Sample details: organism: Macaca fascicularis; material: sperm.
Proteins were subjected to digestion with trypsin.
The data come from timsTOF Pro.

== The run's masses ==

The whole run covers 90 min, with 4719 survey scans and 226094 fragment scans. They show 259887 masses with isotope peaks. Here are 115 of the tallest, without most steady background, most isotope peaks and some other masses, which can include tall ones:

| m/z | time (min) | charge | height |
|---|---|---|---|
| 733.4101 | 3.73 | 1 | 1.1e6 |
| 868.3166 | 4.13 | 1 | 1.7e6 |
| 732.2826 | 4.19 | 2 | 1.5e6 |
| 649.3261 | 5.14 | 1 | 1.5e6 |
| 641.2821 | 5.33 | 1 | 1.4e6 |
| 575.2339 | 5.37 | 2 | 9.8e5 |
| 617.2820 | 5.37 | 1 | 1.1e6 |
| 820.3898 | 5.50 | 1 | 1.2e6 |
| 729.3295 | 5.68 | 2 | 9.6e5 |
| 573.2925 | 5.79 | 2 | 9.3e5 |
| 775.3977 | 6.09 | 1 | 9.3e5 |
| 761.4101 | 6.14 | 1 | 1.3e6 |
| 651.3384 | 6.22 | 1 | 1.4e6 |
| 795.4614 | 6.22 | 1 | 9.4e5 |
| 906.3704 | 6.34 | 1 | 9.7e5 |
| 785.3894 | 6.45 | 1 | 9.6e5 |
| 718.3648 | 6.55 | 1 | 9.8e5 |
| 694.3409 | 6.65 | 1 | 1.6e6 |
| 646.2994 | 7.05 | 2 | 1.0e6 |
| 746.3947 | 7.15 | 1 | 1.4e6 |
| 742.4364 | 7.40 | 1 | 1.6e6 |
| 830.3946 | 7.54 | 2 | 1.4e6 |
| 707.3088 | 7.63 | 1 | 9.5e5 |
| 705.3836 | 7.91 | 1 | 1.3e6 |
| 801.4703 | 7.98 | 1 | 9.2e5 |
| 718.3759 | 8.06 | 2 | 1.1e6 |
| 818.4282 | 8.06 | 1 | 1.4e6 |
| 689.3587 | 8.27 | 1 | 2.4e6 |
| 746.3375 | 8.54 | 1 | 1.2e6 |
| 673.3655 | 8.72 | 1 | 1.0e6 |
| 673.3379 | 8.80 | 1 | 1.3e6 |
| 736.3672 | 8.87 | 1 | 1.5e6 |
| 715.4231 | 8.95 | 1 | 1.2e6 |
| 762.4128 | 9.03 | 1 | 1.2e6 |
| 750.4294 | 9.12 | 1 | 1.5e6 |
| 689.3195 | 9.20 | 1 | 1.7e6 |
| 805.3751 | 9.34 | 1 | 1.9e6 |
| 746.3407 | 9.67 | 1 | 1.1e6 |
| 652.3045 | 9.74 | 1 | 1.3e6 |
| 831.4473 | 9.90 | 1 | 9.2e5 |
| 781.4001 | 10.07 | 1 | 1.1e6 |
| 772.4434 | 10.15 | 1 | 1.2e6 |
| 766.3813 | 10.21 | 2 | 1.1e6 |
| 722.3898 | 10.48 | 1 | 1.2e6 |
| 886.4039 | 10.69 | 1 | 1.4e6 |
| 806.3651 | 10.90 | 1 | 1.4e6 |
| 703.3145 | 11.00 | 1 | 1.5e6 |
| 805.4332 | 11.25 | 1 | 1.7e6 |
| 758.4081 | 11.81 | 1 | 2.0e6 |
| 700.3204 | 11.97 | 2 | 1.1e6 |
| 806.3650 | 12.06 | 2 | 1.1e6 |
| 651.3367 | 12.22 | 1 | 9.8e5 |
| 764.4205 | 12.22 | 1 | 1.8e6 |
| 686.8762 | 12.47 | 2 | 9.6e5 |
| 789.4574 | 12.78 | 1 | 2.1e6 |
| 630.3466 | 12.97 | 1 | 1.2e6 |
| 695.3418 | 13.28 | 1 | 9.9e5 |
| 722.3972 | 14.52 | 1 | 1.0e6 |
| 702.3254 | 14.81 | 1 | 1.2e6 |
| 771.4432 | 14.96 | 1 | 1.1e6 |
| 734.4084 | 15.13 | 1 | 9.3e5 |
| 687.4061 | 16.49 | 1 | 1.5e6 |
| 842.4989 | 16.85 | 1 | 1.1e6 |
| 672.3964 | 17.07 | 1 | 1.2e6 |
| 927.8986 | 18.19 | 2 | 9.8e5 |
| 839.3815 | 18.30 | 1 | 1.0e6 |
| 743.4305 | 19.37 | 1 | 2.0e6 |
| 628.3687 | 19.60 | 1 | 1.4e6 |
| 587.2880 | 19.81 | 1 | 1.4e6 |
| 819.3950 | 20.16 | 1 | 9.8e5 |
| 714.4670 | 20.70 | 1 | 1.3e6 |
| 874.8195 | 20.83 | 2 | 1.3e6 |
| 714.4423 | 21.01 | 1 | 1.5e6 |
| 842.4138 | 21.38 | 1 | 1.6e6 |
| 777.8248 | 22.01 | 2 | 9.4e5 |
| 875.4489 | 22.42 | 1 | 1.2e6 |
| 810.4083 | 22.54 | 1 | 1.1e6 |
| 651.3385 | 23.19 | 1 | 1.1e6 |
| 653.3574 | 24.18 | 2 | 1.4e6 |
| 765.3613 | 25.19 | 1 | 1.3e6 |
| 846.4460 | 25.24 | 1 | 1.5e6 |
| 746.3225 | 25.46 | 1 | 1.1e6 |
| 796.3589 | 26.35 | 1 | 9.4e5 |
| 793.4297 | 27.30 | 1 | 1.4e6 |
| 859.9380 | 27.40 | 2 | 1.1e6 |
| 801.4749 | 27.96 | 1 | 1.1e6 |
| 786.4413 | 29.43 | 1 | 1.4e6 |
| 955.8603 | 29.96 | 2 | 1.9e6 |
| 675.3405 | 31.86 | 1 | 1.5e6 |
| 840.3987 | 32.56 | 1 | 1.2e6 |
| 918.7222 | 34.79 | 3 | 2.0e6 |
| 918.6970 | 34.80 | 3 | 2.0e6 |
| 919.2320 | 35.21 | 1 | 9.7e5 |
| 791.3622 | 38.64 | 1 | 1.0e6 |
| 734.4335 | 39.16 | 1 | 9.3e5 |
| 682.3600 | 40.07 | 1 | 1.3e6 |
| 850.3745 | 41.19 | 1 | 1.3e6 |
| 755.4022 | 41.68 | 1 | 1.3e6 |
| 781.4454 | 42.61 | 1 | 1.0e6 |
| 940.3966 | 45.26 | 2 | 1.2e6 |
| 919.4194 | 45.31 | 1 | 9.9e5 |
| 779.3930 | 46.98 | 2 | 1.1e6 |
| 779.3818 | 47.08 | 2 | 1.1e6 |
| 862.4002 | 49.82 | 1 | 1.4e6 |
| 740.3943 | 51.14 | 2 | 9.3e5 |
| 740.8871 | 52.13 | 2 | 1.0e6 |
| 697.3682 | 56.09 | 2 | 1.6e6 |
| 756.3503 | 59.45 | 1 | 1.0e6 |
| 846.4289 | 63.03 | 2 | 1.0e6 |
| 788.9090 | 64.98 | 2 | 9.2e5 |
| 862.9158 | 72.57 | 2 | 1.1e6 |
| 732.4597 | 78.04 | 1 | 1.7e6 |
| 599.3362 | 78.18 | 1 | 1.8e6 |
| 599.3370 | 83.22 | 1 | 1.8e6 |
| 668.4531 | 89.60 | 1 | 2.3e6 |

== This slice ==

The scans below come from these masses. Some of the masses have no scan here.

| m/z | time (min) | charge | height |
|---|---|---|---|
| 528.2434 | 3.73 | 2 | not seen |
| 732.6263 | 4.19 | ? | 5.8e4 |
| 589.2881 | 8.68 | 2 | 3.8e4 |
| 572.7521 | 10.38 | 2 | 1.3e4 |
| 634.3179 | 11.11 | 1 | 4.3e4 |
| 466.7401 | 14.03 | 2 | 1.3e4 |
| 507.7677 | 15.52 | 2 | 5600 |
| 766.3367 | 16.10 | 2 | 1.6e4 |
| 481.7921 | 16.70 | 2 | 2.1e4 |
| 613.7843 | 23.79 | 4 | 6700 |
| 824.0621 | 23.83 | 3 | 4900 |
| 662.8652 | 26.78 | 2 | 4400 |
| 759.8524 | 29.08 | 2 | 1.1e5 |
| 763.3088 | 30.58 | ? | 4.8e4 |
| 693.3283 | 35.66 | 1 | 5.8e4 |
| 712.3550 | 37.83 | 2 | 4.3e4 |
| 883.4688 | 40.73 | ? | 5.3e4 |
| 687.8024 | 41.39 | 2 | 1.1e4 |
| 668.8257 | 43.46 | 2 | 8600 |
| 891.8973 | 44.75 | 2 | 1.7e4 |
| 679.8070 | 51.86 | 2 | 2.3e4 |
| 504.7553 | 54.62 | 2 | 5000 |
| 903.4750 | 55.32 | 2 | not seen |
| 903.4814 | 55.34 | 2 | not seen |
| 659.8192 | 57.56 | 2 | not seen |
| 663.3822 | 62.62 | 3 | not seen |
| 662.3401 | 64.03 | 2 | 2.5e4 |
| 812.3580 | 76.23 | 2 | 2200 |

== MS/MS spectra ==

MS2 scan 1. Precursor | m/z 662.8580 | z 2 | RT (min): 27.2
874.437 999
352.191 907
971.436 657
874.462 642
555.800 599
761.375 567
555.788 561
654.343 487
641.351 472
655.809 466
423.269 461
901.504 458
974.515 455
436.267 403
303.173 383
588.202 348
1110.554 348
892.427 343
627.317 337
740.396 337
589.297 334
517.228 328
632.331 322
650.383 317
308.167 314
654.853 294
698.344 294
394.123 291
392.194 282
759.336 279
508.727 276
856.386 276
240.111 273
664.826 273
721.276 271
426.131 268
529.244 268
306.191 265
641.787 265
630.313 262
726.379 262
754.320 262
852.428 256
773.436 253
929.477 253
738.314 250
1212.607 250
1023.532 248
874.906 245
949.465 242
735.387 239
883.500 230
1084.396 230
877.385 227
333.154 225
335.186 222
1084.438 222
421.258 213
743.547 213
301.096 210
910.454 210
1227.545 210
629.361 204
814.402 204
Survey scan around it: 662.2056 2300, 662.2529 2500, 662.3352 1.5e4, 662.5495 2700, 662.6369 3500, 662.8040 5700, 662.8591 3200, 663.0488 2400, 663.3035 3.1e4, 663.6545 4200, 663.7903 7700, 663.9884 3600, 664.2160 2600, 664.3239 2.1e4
Peak annotations:
ion	m/z
b_3	352.191
y_7	874.462
y_9^2+	555.800
y_6	761.375
precursor-NH3^2+	654.343
y_2	303.173
y_5	632.331
Peptide call: LTHVLETVEQR 0.99

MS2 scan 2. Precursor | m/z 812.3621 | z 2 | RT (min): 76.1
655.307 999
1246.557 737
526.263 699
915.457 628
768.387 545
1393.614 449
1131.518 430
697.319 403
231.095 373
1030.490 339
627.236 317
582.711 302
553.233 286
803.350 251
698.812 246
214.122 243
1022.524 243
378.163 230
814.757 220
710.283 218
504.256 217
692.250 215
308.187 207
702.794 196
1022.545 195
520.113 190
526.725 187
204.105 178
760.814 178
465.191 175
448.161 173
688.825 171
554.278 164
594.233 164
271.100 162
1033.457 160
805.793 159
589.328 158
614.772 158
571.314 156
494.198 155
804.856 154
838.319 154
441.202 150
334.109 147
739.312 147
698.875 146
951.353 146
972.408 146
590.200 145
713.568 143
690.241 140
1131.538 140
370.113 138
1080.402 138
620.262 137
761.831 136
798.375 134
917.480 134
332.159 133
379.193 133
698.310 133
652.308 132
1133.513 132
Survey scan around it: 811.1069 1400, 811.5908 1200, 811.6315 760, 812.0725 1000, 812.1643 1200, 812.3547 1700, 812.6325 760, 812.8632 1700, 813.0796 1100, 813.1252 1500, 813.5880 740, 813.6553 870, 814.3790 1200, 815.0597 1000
Peak annotations:
ion	m/z
y_5	655.307
y_10	1246.557
y_4	526.263
y_7	915.457
y_6	768.387
y_11	1393.614
y_11^2+	697.319
b_2	231.095
y_8	1030.490
precursor-H2O^2+	803.350
b_3	378.163
b_5	594.233
y_10-H2O^2+	614.772
b_7-H2O	838.319
y_9	1131.538
y_12^2+	761.831
y_3	379.193
Peptide call: TEFDTDFLEFMTK 0.99

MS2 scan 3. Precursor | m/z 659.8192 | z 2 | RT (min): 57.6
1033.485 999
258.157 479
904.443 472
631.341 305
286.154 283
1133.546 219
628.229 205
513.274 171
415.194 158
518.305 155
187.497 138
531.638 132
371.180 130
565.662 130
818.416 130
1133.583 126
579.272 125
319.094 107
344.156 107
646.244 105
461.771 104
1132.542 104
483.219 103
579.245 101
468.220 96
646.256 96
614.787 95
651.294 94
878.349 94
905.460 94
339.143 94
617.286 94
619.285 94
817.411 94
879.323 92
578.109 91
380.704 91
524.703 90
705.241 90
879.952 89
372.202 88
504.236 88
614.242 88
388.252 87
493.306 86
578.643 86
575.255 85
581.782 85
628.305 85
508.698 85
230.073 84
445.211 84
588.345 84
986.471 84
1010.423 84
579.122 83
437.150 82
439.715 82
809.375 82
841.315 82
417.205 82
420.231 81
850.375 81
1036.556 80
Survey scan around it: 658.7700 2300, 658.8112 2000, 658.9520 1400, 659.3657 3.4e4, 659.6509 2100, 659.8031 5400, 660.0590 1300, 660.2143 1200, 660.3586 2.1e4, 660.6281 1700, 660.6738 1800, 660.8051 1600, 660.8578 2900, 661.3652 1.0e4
Peak annotations:
ion	m/z
y_8	1033.485
a_2	258.157
y_7	904.443
y_5	631.341
b_2	286.154
b_3	415.194
y_6	817.411
y_3	388.252
Peptide call: WVESWNEQIK 0.99

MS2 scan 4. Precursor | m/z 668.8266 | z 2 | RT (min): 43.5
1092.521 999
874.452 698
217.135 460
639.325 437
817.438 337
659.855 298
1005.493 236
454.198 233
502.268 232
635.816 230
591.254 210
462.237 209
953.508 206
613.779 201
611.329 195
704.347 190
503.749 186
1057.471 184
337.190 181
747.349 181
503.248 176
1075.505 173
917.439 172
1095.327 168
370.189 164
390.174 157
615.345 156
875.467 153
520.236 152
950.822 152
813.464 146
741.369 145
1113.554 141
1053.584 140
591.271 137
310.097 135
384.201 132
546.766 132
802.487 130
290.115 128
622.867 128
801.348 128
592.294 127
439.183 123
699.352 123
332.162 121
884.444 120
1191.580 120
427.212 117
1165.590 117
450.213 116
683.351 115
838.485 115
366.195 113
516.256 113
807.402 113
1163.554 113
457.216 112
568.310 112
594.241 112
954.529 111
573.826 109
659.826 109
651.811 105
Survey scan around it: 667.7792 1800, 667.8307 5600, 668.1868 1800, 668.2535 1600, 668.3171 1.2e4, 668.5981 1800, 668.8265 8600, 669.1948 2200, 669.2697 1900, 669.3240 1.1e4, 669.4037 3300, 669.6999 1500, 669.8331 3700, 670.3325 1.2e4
Peak annotations:
ion	m/z
y_9	1092.521
y_7	874.452
a_2	217.135
y_6	817.438
y_8	1005.493
y_5	704.347
y_8^2+ M+1	503.749
y_8^2+	503.248
y_9-NH3	1075.505
y_4	591.271
y_9^2+	546.766
y_2-NH3	290.115
b_3	332.162
precursor-H2O^2+	659.826
Peptide call: IMSMGLLHFC[Carbamidomethyl]K 0.99

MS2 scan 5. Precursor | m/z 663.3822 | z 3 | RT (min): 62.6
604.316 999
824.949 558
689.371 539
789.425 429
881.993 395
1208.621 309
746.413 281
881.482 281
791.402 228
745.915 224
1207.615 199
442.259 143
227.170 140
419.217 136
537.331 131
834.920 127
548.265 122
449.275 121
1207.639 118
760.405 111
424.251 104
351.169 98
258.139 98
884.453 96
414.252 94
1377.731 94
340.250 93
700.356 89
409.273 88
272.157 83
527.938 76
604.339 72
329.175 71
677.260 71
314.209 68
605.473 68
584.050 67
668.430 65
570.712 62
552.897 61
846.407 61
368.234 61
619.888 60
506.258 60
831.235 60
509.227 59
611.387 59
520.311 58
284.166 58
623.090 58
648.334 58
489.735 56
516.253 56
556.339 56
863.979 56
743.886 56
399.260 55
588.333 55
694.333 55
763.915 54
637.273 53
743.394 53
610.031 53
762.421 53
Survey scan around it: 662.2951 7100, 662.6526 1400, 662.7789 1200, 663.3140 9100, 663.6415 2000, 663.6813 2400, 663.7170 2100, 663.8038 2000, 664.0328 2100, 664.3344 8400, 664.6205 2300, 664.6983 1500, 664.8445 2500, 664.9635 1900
Peak annotations:
ion	m/z
y_11^2+	604.316
y_16^2+	824.949
y_13^2+	689.371
y_15^2+	789.425
y_14^2+ M+1	746.413
y_17^2+	881.482
y_14^2+	745.915
b_2	227.170
y_4	419.217
y_5	548.265
y_11	1207.639
y_7	760.405
int. IPVN	424.251
y_2-NH3	258.139
y_13	1377.731
b_3	340.250
int. LAS	272.157
b_7	668.430
y_9^2+	506.258
y_7-NH3	743.394
Peptide call: LLLASLGIPVNHLVEGSQK 0.99

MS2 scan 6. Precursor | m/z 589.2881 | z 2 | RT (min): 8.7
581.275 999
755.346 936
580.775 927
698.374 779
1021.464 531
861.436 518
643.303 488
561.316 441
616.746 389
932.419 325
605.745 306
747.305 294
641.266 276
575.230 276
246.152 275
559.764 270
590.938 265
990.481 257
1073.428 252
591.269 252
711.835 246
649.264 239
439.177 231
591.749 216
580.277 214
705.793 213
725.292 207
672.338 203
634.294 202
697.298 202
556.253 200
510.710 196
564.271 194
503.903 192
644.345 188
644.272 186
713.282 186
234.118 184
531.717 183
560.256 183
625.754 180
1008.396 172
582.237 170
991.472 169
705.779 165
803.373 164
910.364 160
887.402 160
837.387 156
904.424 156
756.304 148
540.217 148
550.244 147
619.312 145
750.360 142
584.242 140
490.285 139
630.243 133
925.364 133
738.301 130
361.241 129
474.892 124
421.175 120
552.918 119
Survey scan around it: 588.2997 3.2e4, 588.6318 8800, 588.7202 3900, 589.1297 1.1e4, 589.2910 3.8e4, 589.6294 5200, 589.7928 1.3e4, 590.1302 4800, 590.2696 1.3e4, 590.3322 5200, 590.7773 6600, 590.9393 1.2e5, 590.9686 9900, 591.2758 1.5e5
Peak annotations:
ion	m/z
precursor-NH3^2+ M+1	581.275
precursor-NH3^2+	580.775
y_9	1021.464
b_8	932.419
y_2	246.152
precursor-H2O^2+	580.277
b_6	672.338
a_6	644.345
b_7	803.373
y_7	837.387
a_8	904.424
y_5	619.312
Peptide call: RPSSMLMEAR 0.85

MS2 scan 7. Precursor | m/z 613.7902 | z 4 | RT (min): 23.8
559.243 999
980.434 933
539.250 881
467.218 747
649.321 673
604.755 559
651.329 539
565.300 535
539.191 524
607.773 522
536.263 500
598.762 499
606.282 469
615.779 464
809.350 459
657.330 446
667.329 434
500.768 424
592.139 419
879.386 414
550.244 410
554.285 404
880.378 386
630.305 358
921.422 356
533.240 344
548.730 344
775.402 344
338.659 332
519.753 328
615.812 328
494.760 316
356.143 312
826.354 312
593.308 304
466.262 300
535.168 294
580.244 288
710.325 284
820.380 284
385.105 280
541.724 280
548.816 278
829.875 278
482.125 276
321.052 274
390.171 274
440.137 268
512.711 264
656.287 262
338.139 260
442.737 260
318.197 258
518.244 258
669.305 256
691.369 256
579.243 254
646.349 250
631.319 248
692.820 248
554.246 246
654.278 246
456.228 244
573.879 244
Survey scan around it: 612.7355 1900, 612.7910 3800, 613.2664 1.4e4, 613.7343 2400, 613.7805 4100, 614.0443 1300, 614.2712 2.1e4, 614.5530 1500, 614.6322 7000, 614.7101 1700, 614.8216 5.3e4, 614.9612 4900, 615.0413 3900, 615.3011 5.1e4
Peak annotations:
ion	m/z
y_11^2+	559.243
y_10	980.434
y_5	539.250
b_4	467.218
b_6-H2O	649.321
y_12^2+	607.773
y_12-H2O^2+	598.762
b_6	667.329
y_9	879.386
y_11-H2O^2+	550.244
b_9-H2O	921.422
y_17-H2O^2+	820.380
b_10-NH3^2+	518.244
b_5	554.246
Peptide call: ESIHSIQGSIVSPHTAATN[Ammonia-loss]GGYSR 0.35

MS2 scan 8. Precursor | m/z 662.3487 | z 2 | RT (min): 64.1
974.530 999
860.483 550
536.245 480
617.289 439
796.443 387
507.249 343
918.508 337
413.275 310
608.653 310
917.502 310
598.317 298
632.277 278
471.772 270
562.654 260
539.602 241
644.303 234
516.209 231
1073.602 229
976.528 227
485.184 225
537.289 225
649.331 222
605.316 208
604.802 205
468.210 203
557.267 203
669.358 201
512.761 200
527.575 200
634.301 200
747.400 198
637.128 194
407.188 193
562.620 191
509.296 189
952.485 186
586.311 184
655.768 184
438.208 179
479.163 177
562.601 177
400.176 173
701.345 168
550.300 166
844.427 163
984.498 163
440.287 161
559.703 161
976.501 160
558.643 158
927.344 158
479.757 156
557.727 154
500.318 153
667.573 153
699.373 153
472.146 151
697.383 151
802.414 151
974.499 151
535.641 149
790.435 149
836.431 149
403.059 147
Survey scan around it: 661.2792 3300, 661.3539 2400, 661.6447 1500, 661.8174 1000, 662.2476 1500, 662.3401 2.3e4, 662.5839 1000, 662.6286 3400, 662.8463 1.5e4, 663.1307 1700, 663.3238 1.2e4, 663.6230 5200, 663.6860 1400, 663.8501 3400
Peak annotations:
ion	m/z
y_9	974.530
y_7	860.483
y_5-NH3	617.289
y_8 M+1	918.508
y_8	917.502
y_10	1073.602
y_6	747.400
b_4	407.188
Peptide call: YSVGGLLQEVMK 0.75

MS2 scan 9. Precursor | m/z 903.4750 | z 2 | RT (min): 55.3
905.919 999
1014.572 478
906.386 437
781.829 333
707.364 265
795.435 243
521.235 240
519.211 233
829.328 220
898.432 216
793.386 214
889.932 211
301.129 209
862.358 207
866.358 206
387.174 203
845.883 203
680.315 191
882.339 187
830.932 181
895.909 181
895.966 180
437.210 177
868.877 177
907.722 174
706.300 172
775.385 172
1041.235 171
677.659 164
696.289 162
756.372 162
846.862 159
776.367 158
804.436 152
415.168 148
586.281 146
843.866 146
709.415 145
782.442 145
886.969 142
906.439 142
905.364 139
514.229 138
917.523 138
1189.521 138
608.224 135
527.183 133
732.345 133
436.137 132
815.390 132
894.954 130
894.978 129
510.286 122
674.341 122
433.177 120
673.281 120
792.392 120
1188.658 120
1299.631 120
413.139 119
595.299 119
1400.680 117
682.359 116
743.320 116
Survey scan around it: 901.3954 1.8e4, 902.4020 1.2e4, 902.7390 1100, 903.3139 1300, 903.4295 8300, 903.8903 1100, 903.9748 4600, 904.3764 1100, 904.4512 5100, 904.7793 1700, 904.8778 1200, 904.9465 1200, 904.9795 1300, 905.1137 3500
Peak annotations:
ion	m/z
y_10	1014.572
b_5	521.235
y_8	804.436
y_9	917.523
precursor-NH3^2+	894.978
b_8	792.392
Peptide call: FASNTSALPISEIAAVSK 0.60

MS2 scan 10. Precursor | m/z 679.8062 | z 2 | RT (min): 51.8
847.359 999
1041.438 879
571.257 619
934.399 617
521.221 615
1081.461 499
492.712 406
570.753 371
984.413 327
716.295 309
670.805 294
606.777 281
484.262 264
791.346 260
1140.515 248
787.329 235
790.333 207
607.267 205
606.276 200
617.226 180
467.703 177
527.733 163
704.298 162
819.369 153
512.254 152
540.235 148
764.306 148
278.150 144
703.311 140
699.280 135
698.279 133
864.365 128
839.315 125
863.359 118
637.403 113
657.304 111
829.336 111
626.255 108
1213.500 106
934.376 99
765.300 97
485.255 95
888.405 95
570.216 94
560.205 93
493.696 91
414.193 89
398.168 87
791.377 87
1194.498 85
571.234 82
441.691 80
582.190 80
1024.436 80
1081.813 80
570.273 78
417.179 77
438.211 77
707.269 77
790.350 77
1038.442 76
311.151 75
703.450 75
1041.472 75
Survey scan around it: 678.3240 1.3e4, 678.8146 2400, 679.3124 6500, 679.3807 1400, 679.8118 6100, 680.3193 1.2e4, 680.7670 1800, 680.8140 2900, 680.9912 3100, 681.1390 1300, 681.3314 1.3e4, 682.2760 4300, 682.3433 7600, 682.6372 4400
Peak annotations:
ion	m/z
y_7	847.359
y_9	1041.438
b_9	934.399
y_9^2+	521.221
b_10	1081.461
y_8^2+	492.712
y_10^2+	570.753
y_8	984.413
precursor-H2O^2+	670.805
y_11^2+ M+1	606.777
a_5	484.262
y_10	1140.515
y_11^2+	606.276
b_9^2+	467.703
b_8	819.369
b_5	512.254
y_4	540.235
y_2	278.150
y_5	703.311
y_7-H2O	829.336
a_8	791.377
b_11-H2O	1194.498
y_6	790.350
Peptide call: FAVGHGSYDFMK 0.99

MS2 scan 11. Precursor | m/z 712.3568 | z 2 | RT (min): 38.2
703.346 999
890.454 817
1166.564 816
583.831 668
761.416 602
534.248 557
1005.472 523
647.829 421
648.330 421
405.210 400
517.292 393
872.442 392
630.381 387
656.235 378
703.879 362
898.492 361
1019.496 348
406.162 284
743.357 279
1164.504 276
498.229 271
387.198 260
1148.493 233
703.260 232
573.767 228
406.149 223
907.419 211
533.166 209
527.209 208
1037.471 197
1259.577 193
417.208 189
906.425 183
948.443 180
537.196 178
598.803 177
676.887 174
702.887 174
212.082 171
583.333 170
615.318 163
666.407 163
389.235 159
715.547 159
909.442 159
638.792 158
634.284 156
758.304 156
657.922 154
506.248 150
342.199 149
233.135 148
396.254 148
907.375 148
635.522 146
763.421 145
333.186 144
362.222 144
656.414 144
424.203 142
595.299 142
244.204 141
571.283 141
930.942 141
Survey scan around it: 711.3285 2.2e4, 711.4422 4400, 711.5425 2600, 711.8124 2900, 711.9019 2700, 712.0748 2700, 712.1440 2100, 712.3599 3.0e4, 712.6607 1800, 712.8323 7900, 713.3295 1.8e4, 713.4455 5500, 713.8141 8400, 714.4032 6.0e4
Peak annotations:
ion	m/z
precursor-H2O^2+	703.346
y_7	890.454
y_9	1166.564
y_6	761.416
b_4	534.248
y_10^2+	647.829
y_10^2+ M+1	648.330
b_3	405.210
y_4	517.292
y_7-H2O	872.442
y_5	630.381
y_8	1019.496
b_9	1164.504
b_3-H2O	387.198
b_7	907.419
b_10-H2O	1259.577
int. FEEM	537.196
y_3	389.235
Peptide call: EKFEEMIQQ[Deamidated]IK 0.90 / EKFEEMIQ[Deamidated]QIK 0.10

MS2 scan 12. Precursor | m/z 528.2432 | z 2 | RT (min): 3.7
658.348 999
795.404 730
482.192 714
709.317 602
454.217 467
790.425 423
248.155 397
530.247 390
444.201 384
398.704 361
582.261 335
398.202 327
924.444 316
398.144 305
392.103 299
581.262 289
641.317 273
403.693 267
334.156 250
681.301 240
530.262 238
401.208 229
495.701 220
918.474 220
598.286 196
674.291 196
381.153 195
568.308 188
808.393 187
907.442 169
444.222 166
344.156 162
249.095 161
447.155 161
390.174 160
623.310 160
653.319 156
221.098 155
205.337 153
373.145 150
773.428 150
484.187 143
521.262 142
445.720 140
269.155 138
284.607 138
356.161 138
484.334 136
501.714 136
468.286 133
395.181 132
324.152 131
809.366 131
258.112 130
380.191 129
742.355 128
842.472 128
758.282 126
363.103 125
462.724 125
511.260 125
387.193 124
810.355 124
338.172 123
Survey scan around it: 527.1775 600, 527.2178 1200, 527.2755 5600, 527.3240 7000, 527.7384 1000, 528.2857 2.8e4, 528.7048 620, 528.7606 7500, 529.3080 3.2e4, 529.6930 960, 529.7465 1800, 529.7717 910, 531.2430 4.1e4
Peak annotations: no ion series assigned
Peptide call: no reliable match

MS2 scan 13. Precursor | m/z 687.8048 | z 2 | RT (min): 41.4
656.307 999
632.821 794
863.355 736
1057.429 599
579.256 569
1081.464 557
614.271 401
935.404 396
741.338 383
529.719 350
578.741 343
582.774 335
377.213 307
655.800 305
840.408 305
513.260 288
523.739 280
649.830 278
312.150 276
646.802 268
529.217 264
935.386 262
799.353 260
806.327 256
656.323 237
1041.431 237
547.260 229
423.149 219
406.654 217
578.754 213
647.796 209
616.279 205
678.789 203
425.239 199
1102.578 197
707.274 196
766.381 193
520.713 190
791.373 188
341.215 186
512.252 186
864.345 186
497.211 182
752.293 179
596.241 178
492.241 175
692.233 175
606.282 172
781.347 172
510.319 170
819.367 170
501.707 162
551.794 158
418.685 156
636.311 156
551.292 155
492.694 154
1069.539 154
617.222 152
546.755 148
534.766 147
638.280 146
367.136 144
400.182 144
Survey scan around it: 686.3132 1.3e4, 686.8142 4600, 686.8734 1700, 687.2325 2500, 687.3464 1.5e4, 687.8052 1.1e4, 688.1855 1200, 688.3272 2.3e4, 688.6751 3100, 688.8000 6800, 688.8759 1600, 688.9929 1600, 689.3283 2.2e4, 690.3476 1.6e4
Compared with scan 10, the neutral mass is about 16.00 Da heavier. Shared peaks include scan 10's b_5, b_8 and b_10. Shifted by that mass, divided by the ion's charge: that scan's y_7 to 863.355, y_9 to 1057.429, y_9^2+ to 529.217, y_10^2+ to 578.754, y_11^2+ to 614.271.
Peak annotations:
ion	m/z
b_7	656.307
y_7	863.355
y_9	1057.429
b_10	1081.464
y_11^2+	614.271
y_9^2+ M+1	529.719
y_3-CH4SO	377.213
precursor-CH4SO^2+	655.800
y_9^2+	529.217
y_7-CH4SO	799.353
y_6	806.327
int. GSYD	423.149
y_10^2+	578.754
precursor-H2O^2+	678.789
y_9-NH3^2+	520.713
a_8	791.373
b_5	512.252
y_4-CH4SO	492.241
b_8	819.367
y_10-CH4SO^2+	546.755
Peptide call: FAVGHGSYDFM[Oxidation]K 0.99

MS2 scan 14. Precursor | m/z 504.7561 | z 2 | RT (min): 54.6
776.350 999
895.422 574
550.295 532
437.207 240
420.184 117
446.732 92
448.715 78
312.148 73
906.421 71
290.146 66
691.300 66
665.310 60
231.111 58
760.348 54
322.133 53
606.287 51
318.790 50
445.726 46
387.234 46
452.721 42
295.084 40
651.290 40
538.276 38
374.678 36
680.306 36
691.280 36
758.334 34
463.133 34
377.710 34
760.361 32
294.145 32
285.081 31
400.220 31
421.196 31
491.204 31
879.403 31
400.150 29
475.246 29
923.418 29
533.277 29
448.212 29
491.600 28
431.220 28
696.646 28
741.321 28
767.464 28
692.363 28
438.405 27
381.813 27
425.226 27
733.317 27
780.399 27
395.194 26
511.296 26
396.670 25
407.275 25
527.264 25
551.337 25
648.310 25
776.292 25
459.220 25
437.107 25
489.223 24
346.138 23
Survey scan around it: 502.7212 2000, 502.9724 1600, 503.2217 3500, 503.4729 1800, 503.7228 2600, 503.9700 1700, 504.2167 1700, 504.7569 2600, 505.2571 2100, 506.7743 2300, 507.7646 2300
Peak annotations:
ion	m/z
y_7	895.422
y_4	550.295
y_3	437.207
y_3-NH3	420.184
y_2	290.146
y_5	665.310
y_6^2+	374.678
y_4-NH3	533.277
y_7^2+	448.212
y_5-NH3	648.310
b_4	459.220
int. FT[Dehydrated]D	346.138
Peptide call: LFT[Dehydrated]DLFDR 0.85

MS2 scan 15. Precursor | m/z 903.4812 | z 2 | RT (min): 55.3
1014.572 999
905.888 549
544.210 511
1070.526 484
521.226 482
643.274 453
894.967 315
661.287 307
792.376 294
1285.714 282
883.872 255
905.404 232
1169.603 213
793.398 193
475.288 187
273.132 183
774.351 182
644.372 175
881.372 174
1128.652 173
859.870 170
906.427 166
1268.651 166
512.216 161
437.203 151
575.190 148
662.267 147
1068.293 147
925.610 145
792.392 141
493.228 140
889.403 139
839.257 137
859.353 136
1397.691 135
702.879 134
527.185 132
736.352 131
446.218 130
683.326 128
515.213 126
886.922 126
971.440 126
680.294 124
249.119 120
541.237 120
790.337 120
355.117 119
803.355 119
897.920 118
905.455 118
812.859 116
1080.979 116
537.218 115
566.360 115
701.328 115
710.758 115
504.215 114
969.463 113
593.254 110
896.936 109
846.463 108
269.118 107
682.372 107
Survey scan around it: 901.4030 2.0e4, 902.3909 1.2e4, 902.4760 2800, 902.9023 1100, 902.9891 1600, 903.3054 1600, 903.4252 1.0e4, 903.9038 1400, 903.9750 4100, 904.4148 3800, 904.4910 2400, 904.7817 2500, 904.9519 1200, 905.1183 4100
Peak annotations:
ion	m/z
y_10	1014.572
b_5	521.226
precursor-NH3^2+	894.967
b_7-H2O	661.287
y_13	1285.714
y_5	475.288
b_7-NH3	662.267
b_8	792.392
b_5-NH3	504.215
Peptide call: FASNTSALPISEIAAVSK 0.45

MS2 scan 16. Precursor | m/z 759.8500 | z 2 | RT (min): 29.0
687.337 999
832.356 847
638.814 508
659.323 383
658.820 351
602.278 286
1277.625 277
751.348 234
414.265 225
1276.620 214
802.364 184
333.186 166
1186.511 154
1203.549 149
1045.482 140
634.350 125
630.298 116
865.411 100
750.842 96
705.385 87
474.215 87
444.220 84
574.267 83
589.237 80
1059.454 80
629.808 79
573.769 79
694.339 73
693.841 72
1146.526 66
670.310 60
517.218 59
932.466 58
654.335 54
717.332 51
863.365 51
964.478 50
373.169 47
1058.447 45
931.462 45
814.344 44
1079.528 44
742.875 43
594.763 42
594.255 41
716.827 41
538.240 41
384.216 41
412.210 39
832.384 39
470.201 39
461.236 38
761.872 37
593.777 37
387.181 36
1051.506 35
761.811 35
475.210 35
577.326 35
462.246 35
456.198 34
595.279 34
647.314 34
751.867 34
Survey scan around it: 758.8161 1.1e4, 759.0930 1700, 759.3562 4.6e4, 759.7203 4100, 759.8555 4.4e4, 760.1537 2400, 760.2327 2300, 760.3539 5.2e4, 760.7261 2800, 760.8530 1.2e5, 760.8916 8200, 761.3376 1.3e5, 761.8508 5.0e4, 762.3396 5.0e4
Peak annotations:
ion	m/z
y_5	687.337
b_8	832.356
y_11^2+ M+1	659.323
y_11^2+	658.820
y_10^2+	602.278
y_6	802.364
y_2	333.186
b_11	1186.511
y_10	1203.549
y_8	1045.482
precursor-H2O^2+	750.842
b_5	474.215
y_3-NH3	444.220
y_9^2+ M+1	574.267
b_6	589.237
y_9^2+	573.769
y_9	1146.526
y_5-NH3	670.310
b_7	717.332
b_4	373.169
b_10	1058.447
b_8-H2O	814.344
int. DIGT	387.181
b_5-H2O	456.198
Peptide call: SDIGTDKDPEQWK 0.99

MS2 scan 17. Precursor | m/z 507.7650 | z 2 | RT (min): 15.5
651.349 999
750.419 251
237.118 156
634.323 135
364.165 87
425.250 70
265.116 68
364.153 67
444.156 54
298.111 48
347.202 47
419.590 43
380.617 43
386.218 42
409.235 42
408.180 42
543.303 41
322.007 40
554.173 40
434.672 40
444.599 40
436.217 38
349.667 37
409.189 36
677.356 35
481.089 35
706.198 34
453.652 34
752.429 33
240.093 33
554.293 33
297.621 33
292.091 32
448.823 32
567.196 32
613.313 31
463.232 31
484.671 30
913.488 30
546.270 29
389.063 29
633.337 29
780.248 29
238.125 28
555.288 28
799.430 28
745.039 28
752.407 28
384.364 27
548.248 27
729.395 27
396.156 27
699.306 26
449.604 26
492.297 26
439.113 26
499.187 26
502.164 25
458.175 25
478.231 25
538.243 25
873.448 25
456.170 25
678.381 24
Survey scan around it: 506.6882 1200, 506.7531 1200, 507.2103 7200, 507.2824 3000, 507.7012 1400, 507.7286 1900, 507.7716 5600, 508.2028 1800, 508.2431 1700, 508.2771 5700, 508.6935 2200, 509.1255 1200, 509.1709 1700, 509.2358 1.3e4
Peak annotations: no ion series assigned
Peptide call: none found

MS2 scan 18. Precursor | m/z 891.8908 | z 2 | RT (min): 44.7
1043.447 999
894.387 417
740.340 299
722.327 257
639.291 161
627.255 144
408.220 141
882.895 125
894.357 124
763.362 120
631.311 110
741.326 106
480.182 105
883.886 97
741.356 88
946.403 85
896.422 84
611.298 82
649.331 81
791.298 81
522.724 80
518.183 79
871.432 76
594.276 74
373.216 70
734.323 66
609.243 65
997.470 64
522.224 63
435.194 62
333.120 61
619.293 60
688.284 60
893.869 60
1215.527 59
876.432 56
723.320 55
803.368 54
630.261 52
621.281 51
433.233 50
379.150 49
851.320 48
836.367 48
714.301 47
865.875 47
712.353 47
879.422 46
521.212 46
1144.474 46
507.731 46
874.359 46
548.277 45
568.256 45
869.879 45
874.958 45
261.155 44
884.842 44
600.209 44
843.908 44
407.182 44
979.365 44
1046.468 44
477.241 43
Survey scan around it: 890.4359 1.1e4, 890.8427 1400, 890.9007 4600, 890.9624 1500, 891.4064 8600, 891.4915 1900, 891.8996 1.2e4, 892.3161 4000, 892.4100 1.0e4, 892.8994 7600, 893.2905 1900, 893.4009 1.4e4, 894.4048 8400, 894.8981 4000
Peak annotations:
ion	m/z
y_9	1043.447
b_6	740.340
b_6-H2O	722.327
b_5	639.291
b_3	408.220
precursor-H2O^2+	882.895
y_8	946.403
a_5	611.298
y_9^2+ M+1	522.724
y_6	734.323
y_9^2+	522.224
int. C[Carbamidomethyl]AT	333.120
y_5	619.293
y_12^2+	688.284
y_11	1215.527
b_5-H2O	621.281
y_10	1144.474
b_4	568.256
b_2	261.155
Peptide call: IFFC[Carbamidomethyl]ATPPDDGNLC[Carbamidomethyl]R 0.99

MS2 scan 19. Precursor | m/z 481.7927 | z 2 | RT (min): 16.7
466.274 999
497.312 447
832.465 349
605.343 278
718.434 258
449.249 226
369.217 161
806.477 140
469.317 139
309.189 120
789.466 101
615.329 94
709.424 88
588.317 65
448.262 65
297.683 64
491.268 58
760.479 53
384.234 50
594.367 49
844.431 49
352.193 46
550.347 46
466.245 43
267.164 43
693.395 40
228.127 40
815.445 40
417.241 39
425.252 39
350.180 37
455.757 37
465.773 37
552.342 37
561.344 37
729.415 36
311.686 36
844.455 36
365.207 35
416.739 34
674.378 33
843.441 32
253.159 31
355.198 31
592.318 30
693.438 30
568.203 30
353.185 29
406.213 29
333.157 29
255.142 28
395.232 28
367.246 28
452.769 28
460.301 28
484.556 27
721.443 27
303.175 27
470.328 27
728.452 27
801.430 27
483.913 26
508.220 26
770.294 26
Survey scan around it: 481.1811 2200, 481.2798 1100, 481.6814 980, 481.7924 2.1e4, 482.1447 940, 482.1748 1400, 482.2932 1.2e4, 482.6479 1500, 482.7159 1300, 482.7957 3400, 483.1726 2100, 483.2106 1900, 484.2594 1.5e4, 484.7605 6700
Peak annotations:
ion	m/z
y_4	466.274
b_4	497.312
y_7-NH3	832.465
y_5-NH3	605.343
y_6-NH3	718.434
y_4-NH3	449.249
y_3	369.217
a_4	469.317
y_4-H2O	448.262
b_5^2+	297.683
int. NIR	384.234
b_5	594.367
y_3-NH3	352.193
y_7^2+	425.252
y_5^2+	311.686
y_7-NH3^2+	416.739
y_2-NH3	255.142
y_5-NH3^2+	303.175
Peptide call: LNIRPPPR 0.55

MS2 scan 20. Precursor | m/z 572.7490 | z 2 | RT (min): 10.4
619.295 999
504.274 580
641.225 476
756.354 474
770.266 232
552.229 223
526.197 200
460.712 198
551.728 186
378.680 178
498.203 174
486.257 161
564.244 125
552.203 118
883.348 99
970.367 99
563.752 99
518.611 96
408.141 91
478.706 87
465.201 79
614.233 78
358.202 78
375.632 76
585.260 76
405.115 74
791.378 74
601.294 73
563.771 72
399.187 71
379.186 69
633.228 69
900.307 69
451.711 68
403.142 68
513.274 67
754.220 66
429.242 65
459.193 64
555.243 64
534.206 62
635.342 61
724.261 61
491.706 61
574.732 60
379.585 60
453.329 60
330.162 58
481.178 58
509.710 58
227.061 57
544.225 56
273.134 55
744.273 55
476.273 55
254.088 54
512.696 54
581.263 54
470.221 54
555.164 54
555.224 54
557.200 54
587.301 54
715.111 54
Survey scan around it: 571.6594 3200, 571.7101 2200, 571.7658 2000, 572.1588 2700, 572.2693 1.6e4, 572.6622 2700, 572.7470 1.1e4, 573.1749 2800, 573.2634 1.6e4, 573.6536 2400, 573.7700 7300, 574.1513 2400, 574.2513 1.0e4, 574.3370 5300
Peak annotations:
ion	m/z
y_5	619.295
y_4	504.274
b_5	641.225
y_6	756.354
b_6	770.266
b_4	526.197
y_6^2+	378.680
a_4	498.203
y_4-H2O	486.257
b_7	883.348
b_8	970.367
y_3-NH3	358.202
y_5-H2O	601.294
int. ELS	330.162
Peptide call: [Gln->pyro-Glu]-QNYHDELSR 0.99

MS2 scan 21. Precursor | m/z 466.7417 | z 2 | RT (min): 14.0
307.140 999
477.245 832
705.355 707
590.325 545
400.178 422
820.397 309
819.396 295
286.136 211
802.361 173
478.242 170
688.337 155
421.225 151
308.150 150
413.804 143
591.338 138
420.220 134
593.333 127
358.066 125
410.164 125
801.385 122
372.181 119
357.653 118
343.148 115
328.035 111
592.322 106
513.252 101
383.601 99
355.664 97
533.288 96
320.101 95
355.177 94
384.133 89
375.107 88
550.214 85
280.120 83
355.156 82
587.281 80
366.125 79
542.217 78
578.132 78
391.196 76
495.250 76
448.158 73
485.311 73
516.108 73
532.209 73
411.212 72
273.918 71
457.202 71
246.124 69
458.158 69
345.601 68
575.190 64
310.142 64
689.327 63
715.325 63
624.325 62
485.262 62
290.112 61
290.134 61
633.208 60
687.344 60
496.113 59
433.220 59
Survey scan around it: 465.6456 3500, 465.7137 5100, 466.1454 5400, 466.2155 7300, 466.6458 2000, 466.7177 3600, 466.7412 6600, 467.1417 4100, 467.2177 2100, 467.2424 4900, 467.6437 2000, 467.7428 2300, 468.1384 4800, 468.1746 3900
Peak annotations:
ion	m/z
y_2	307.140
y_4	477.245
y_6	705.355
y_5	590.325
int. NDIG	400.178
y_7 M+1	820.397
y_7	819.396
int. DIG	286.136
y_7-NH3	802.361
y_6-NH3	688.337
y_3	420.220
y_7-H2O	801.385
b_5	513.252
b_5-H2O	495.250
y_2-NH3	290.112
y_6-H2O	687.344
Peptide call: LNDIGIC[Carbamidomethyl]K 0.99

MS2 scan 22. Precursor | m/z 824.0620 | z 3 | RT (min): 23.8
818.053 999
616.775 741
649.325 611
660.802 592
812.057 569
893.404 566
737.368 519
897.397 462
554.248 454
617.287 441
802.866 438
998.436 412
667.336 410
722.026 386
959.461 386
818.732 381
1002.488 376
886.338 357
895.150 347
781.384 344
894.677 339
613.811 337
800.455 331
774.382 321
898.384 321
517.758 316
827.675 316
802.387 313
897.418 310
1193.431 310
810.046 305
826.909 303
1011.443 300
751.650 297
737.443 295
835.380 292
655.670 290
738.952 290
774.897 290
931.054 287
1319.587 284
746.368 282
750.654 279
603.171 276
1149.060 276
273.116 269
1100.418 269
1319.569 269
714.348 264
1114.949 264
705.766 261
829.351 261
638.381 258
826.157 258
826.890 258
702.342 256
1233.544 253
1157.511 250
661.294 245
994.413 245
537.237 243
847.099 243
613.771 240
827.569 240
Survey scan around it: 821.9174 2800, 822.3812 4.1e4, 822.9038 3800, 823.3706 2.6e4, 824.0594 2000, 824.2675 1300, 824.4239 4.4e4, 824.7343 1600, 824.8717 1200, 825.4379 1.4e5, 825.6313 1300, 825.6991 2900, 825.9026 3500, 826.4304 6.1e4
Peak annotations:
ion	m/z
precursor-H2O^3+	818.053
y_12^2+	616.775
b_6-H2O	649.325
y_18-H2O^2+	893.404
y_9	897.397
b_5	554.248
y_10	998.436
b_6	667.336
y_20^2+	1002.488
b_10-H2O^2+	517.758
b_8-NH3	835.380
y_13	1319.587
int. QGS	273.116
y_21^3+	714.348
Peptide call: ESIHSIQGSIVSPHTAATN[Deamidated]GGYSR 0.75

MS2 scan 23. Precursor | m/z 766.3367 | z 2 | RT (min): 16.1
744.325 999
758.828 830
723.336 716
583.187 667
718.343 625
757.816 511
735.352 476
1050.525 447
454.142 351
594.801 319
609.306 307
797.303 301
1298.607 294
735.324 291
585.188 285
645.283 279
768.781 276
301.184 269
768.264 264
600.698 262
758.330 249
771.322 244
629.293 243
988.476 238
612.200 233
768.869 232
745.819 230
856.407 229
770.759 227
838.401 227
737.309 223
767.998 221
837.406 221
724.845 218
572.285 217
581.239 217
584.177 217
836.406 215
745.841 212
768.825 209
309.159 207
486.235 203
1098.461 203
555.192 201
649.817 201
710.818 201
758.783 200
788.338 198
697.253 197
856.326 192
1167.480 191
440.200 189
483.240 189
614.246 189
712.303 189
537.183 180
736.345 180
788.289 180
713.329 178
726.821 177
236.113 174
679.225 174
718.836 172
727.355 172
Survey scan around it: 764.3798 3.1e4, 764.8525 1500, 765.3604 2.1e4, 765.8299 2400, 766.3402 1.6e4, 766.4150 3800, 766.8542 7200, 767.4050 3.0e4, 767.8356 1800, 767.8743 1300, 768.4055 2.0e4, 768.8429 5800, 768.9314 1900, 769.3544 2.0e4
Peak annotations:
ion	m/z
b_6	583.187
precursor-NH3^2+	757.816
y_5	735.352
y_8	1050.525
b_8	797.303
y_10-NH3^2+	629.293
y_6 M+1	837.406
y_4	572.285
y_6	836.406
a_6	555.192
Peptide call: C[Pyro-carbamidomethyl]GGSHTLTYPYHR 0.35

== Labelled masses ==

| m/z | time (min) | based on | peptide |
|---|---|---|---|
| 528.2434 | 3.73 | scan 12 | no label |
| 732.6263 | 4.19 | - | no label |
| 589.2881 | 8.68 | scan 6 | RPSSMLMEAR |
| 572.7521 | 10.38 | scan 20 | [Gln->pyro-Glu]-QNYHDELSR |
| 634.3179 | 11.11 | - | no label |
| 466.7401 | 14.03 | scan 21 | LNDIGIC[Carbamidomethyl]K |
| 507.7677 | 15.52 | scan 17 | no label |
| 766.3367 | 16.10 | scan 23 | C[Pyro-carbamidomethyl]GGSHTLTYPYHR (only a guess) |
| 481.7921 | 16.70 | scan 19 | LNIRPPPR (uncertain) |
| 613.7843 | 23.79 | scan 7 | ESIHSIQGSIVSPHTAATN[Ammonia-loss]GGYSR (only a guess) |
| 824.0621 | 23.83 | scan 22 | ESIHSIQGSIVSPHTAATN[Deamidated]GGYSR (uncertain) |
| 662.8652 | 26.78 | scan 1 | LTHVLETVEQR |
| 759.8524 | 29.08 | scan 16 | SDIGTDKDPEQWK |
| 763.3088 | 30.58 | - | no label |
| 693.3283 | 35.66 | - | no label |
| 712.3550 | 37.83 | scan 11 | EKFEEMIQQ[Deamidated]IK (site uncertain) |
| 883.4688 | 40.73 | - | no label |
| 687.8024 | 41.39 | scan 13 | FAVGHGSYDFM[Oxidation]K |
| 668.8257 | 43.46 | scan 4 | IMSMGLLHFC[Carbamidomethyl]K |
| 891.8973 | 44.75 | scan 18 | IFFC[Carbamidomethyl]ATPPDDGNLC[Carbamidomethyl]R |
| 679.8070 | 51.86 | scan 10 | FAVGHGSYDFMK |
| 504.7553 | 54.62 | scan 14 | LFT[Dehydrated]DLFDR |
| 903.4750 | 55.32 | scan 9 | FASNTSALPISEIAAVSK (uncertain) |
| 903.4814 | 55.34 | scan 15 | FASNTSALPISEIAAVSK (only a guess) |
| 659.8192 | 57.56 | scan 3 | WVESWNEQIK |
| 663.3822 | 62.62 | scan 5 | LLLASLGIPVNHLVEGSQK |
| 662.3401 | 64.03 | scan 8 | YSVGGLLQEVMK (uncertain) |
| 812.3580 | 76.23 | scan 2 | TEFDTDFLEFMTK |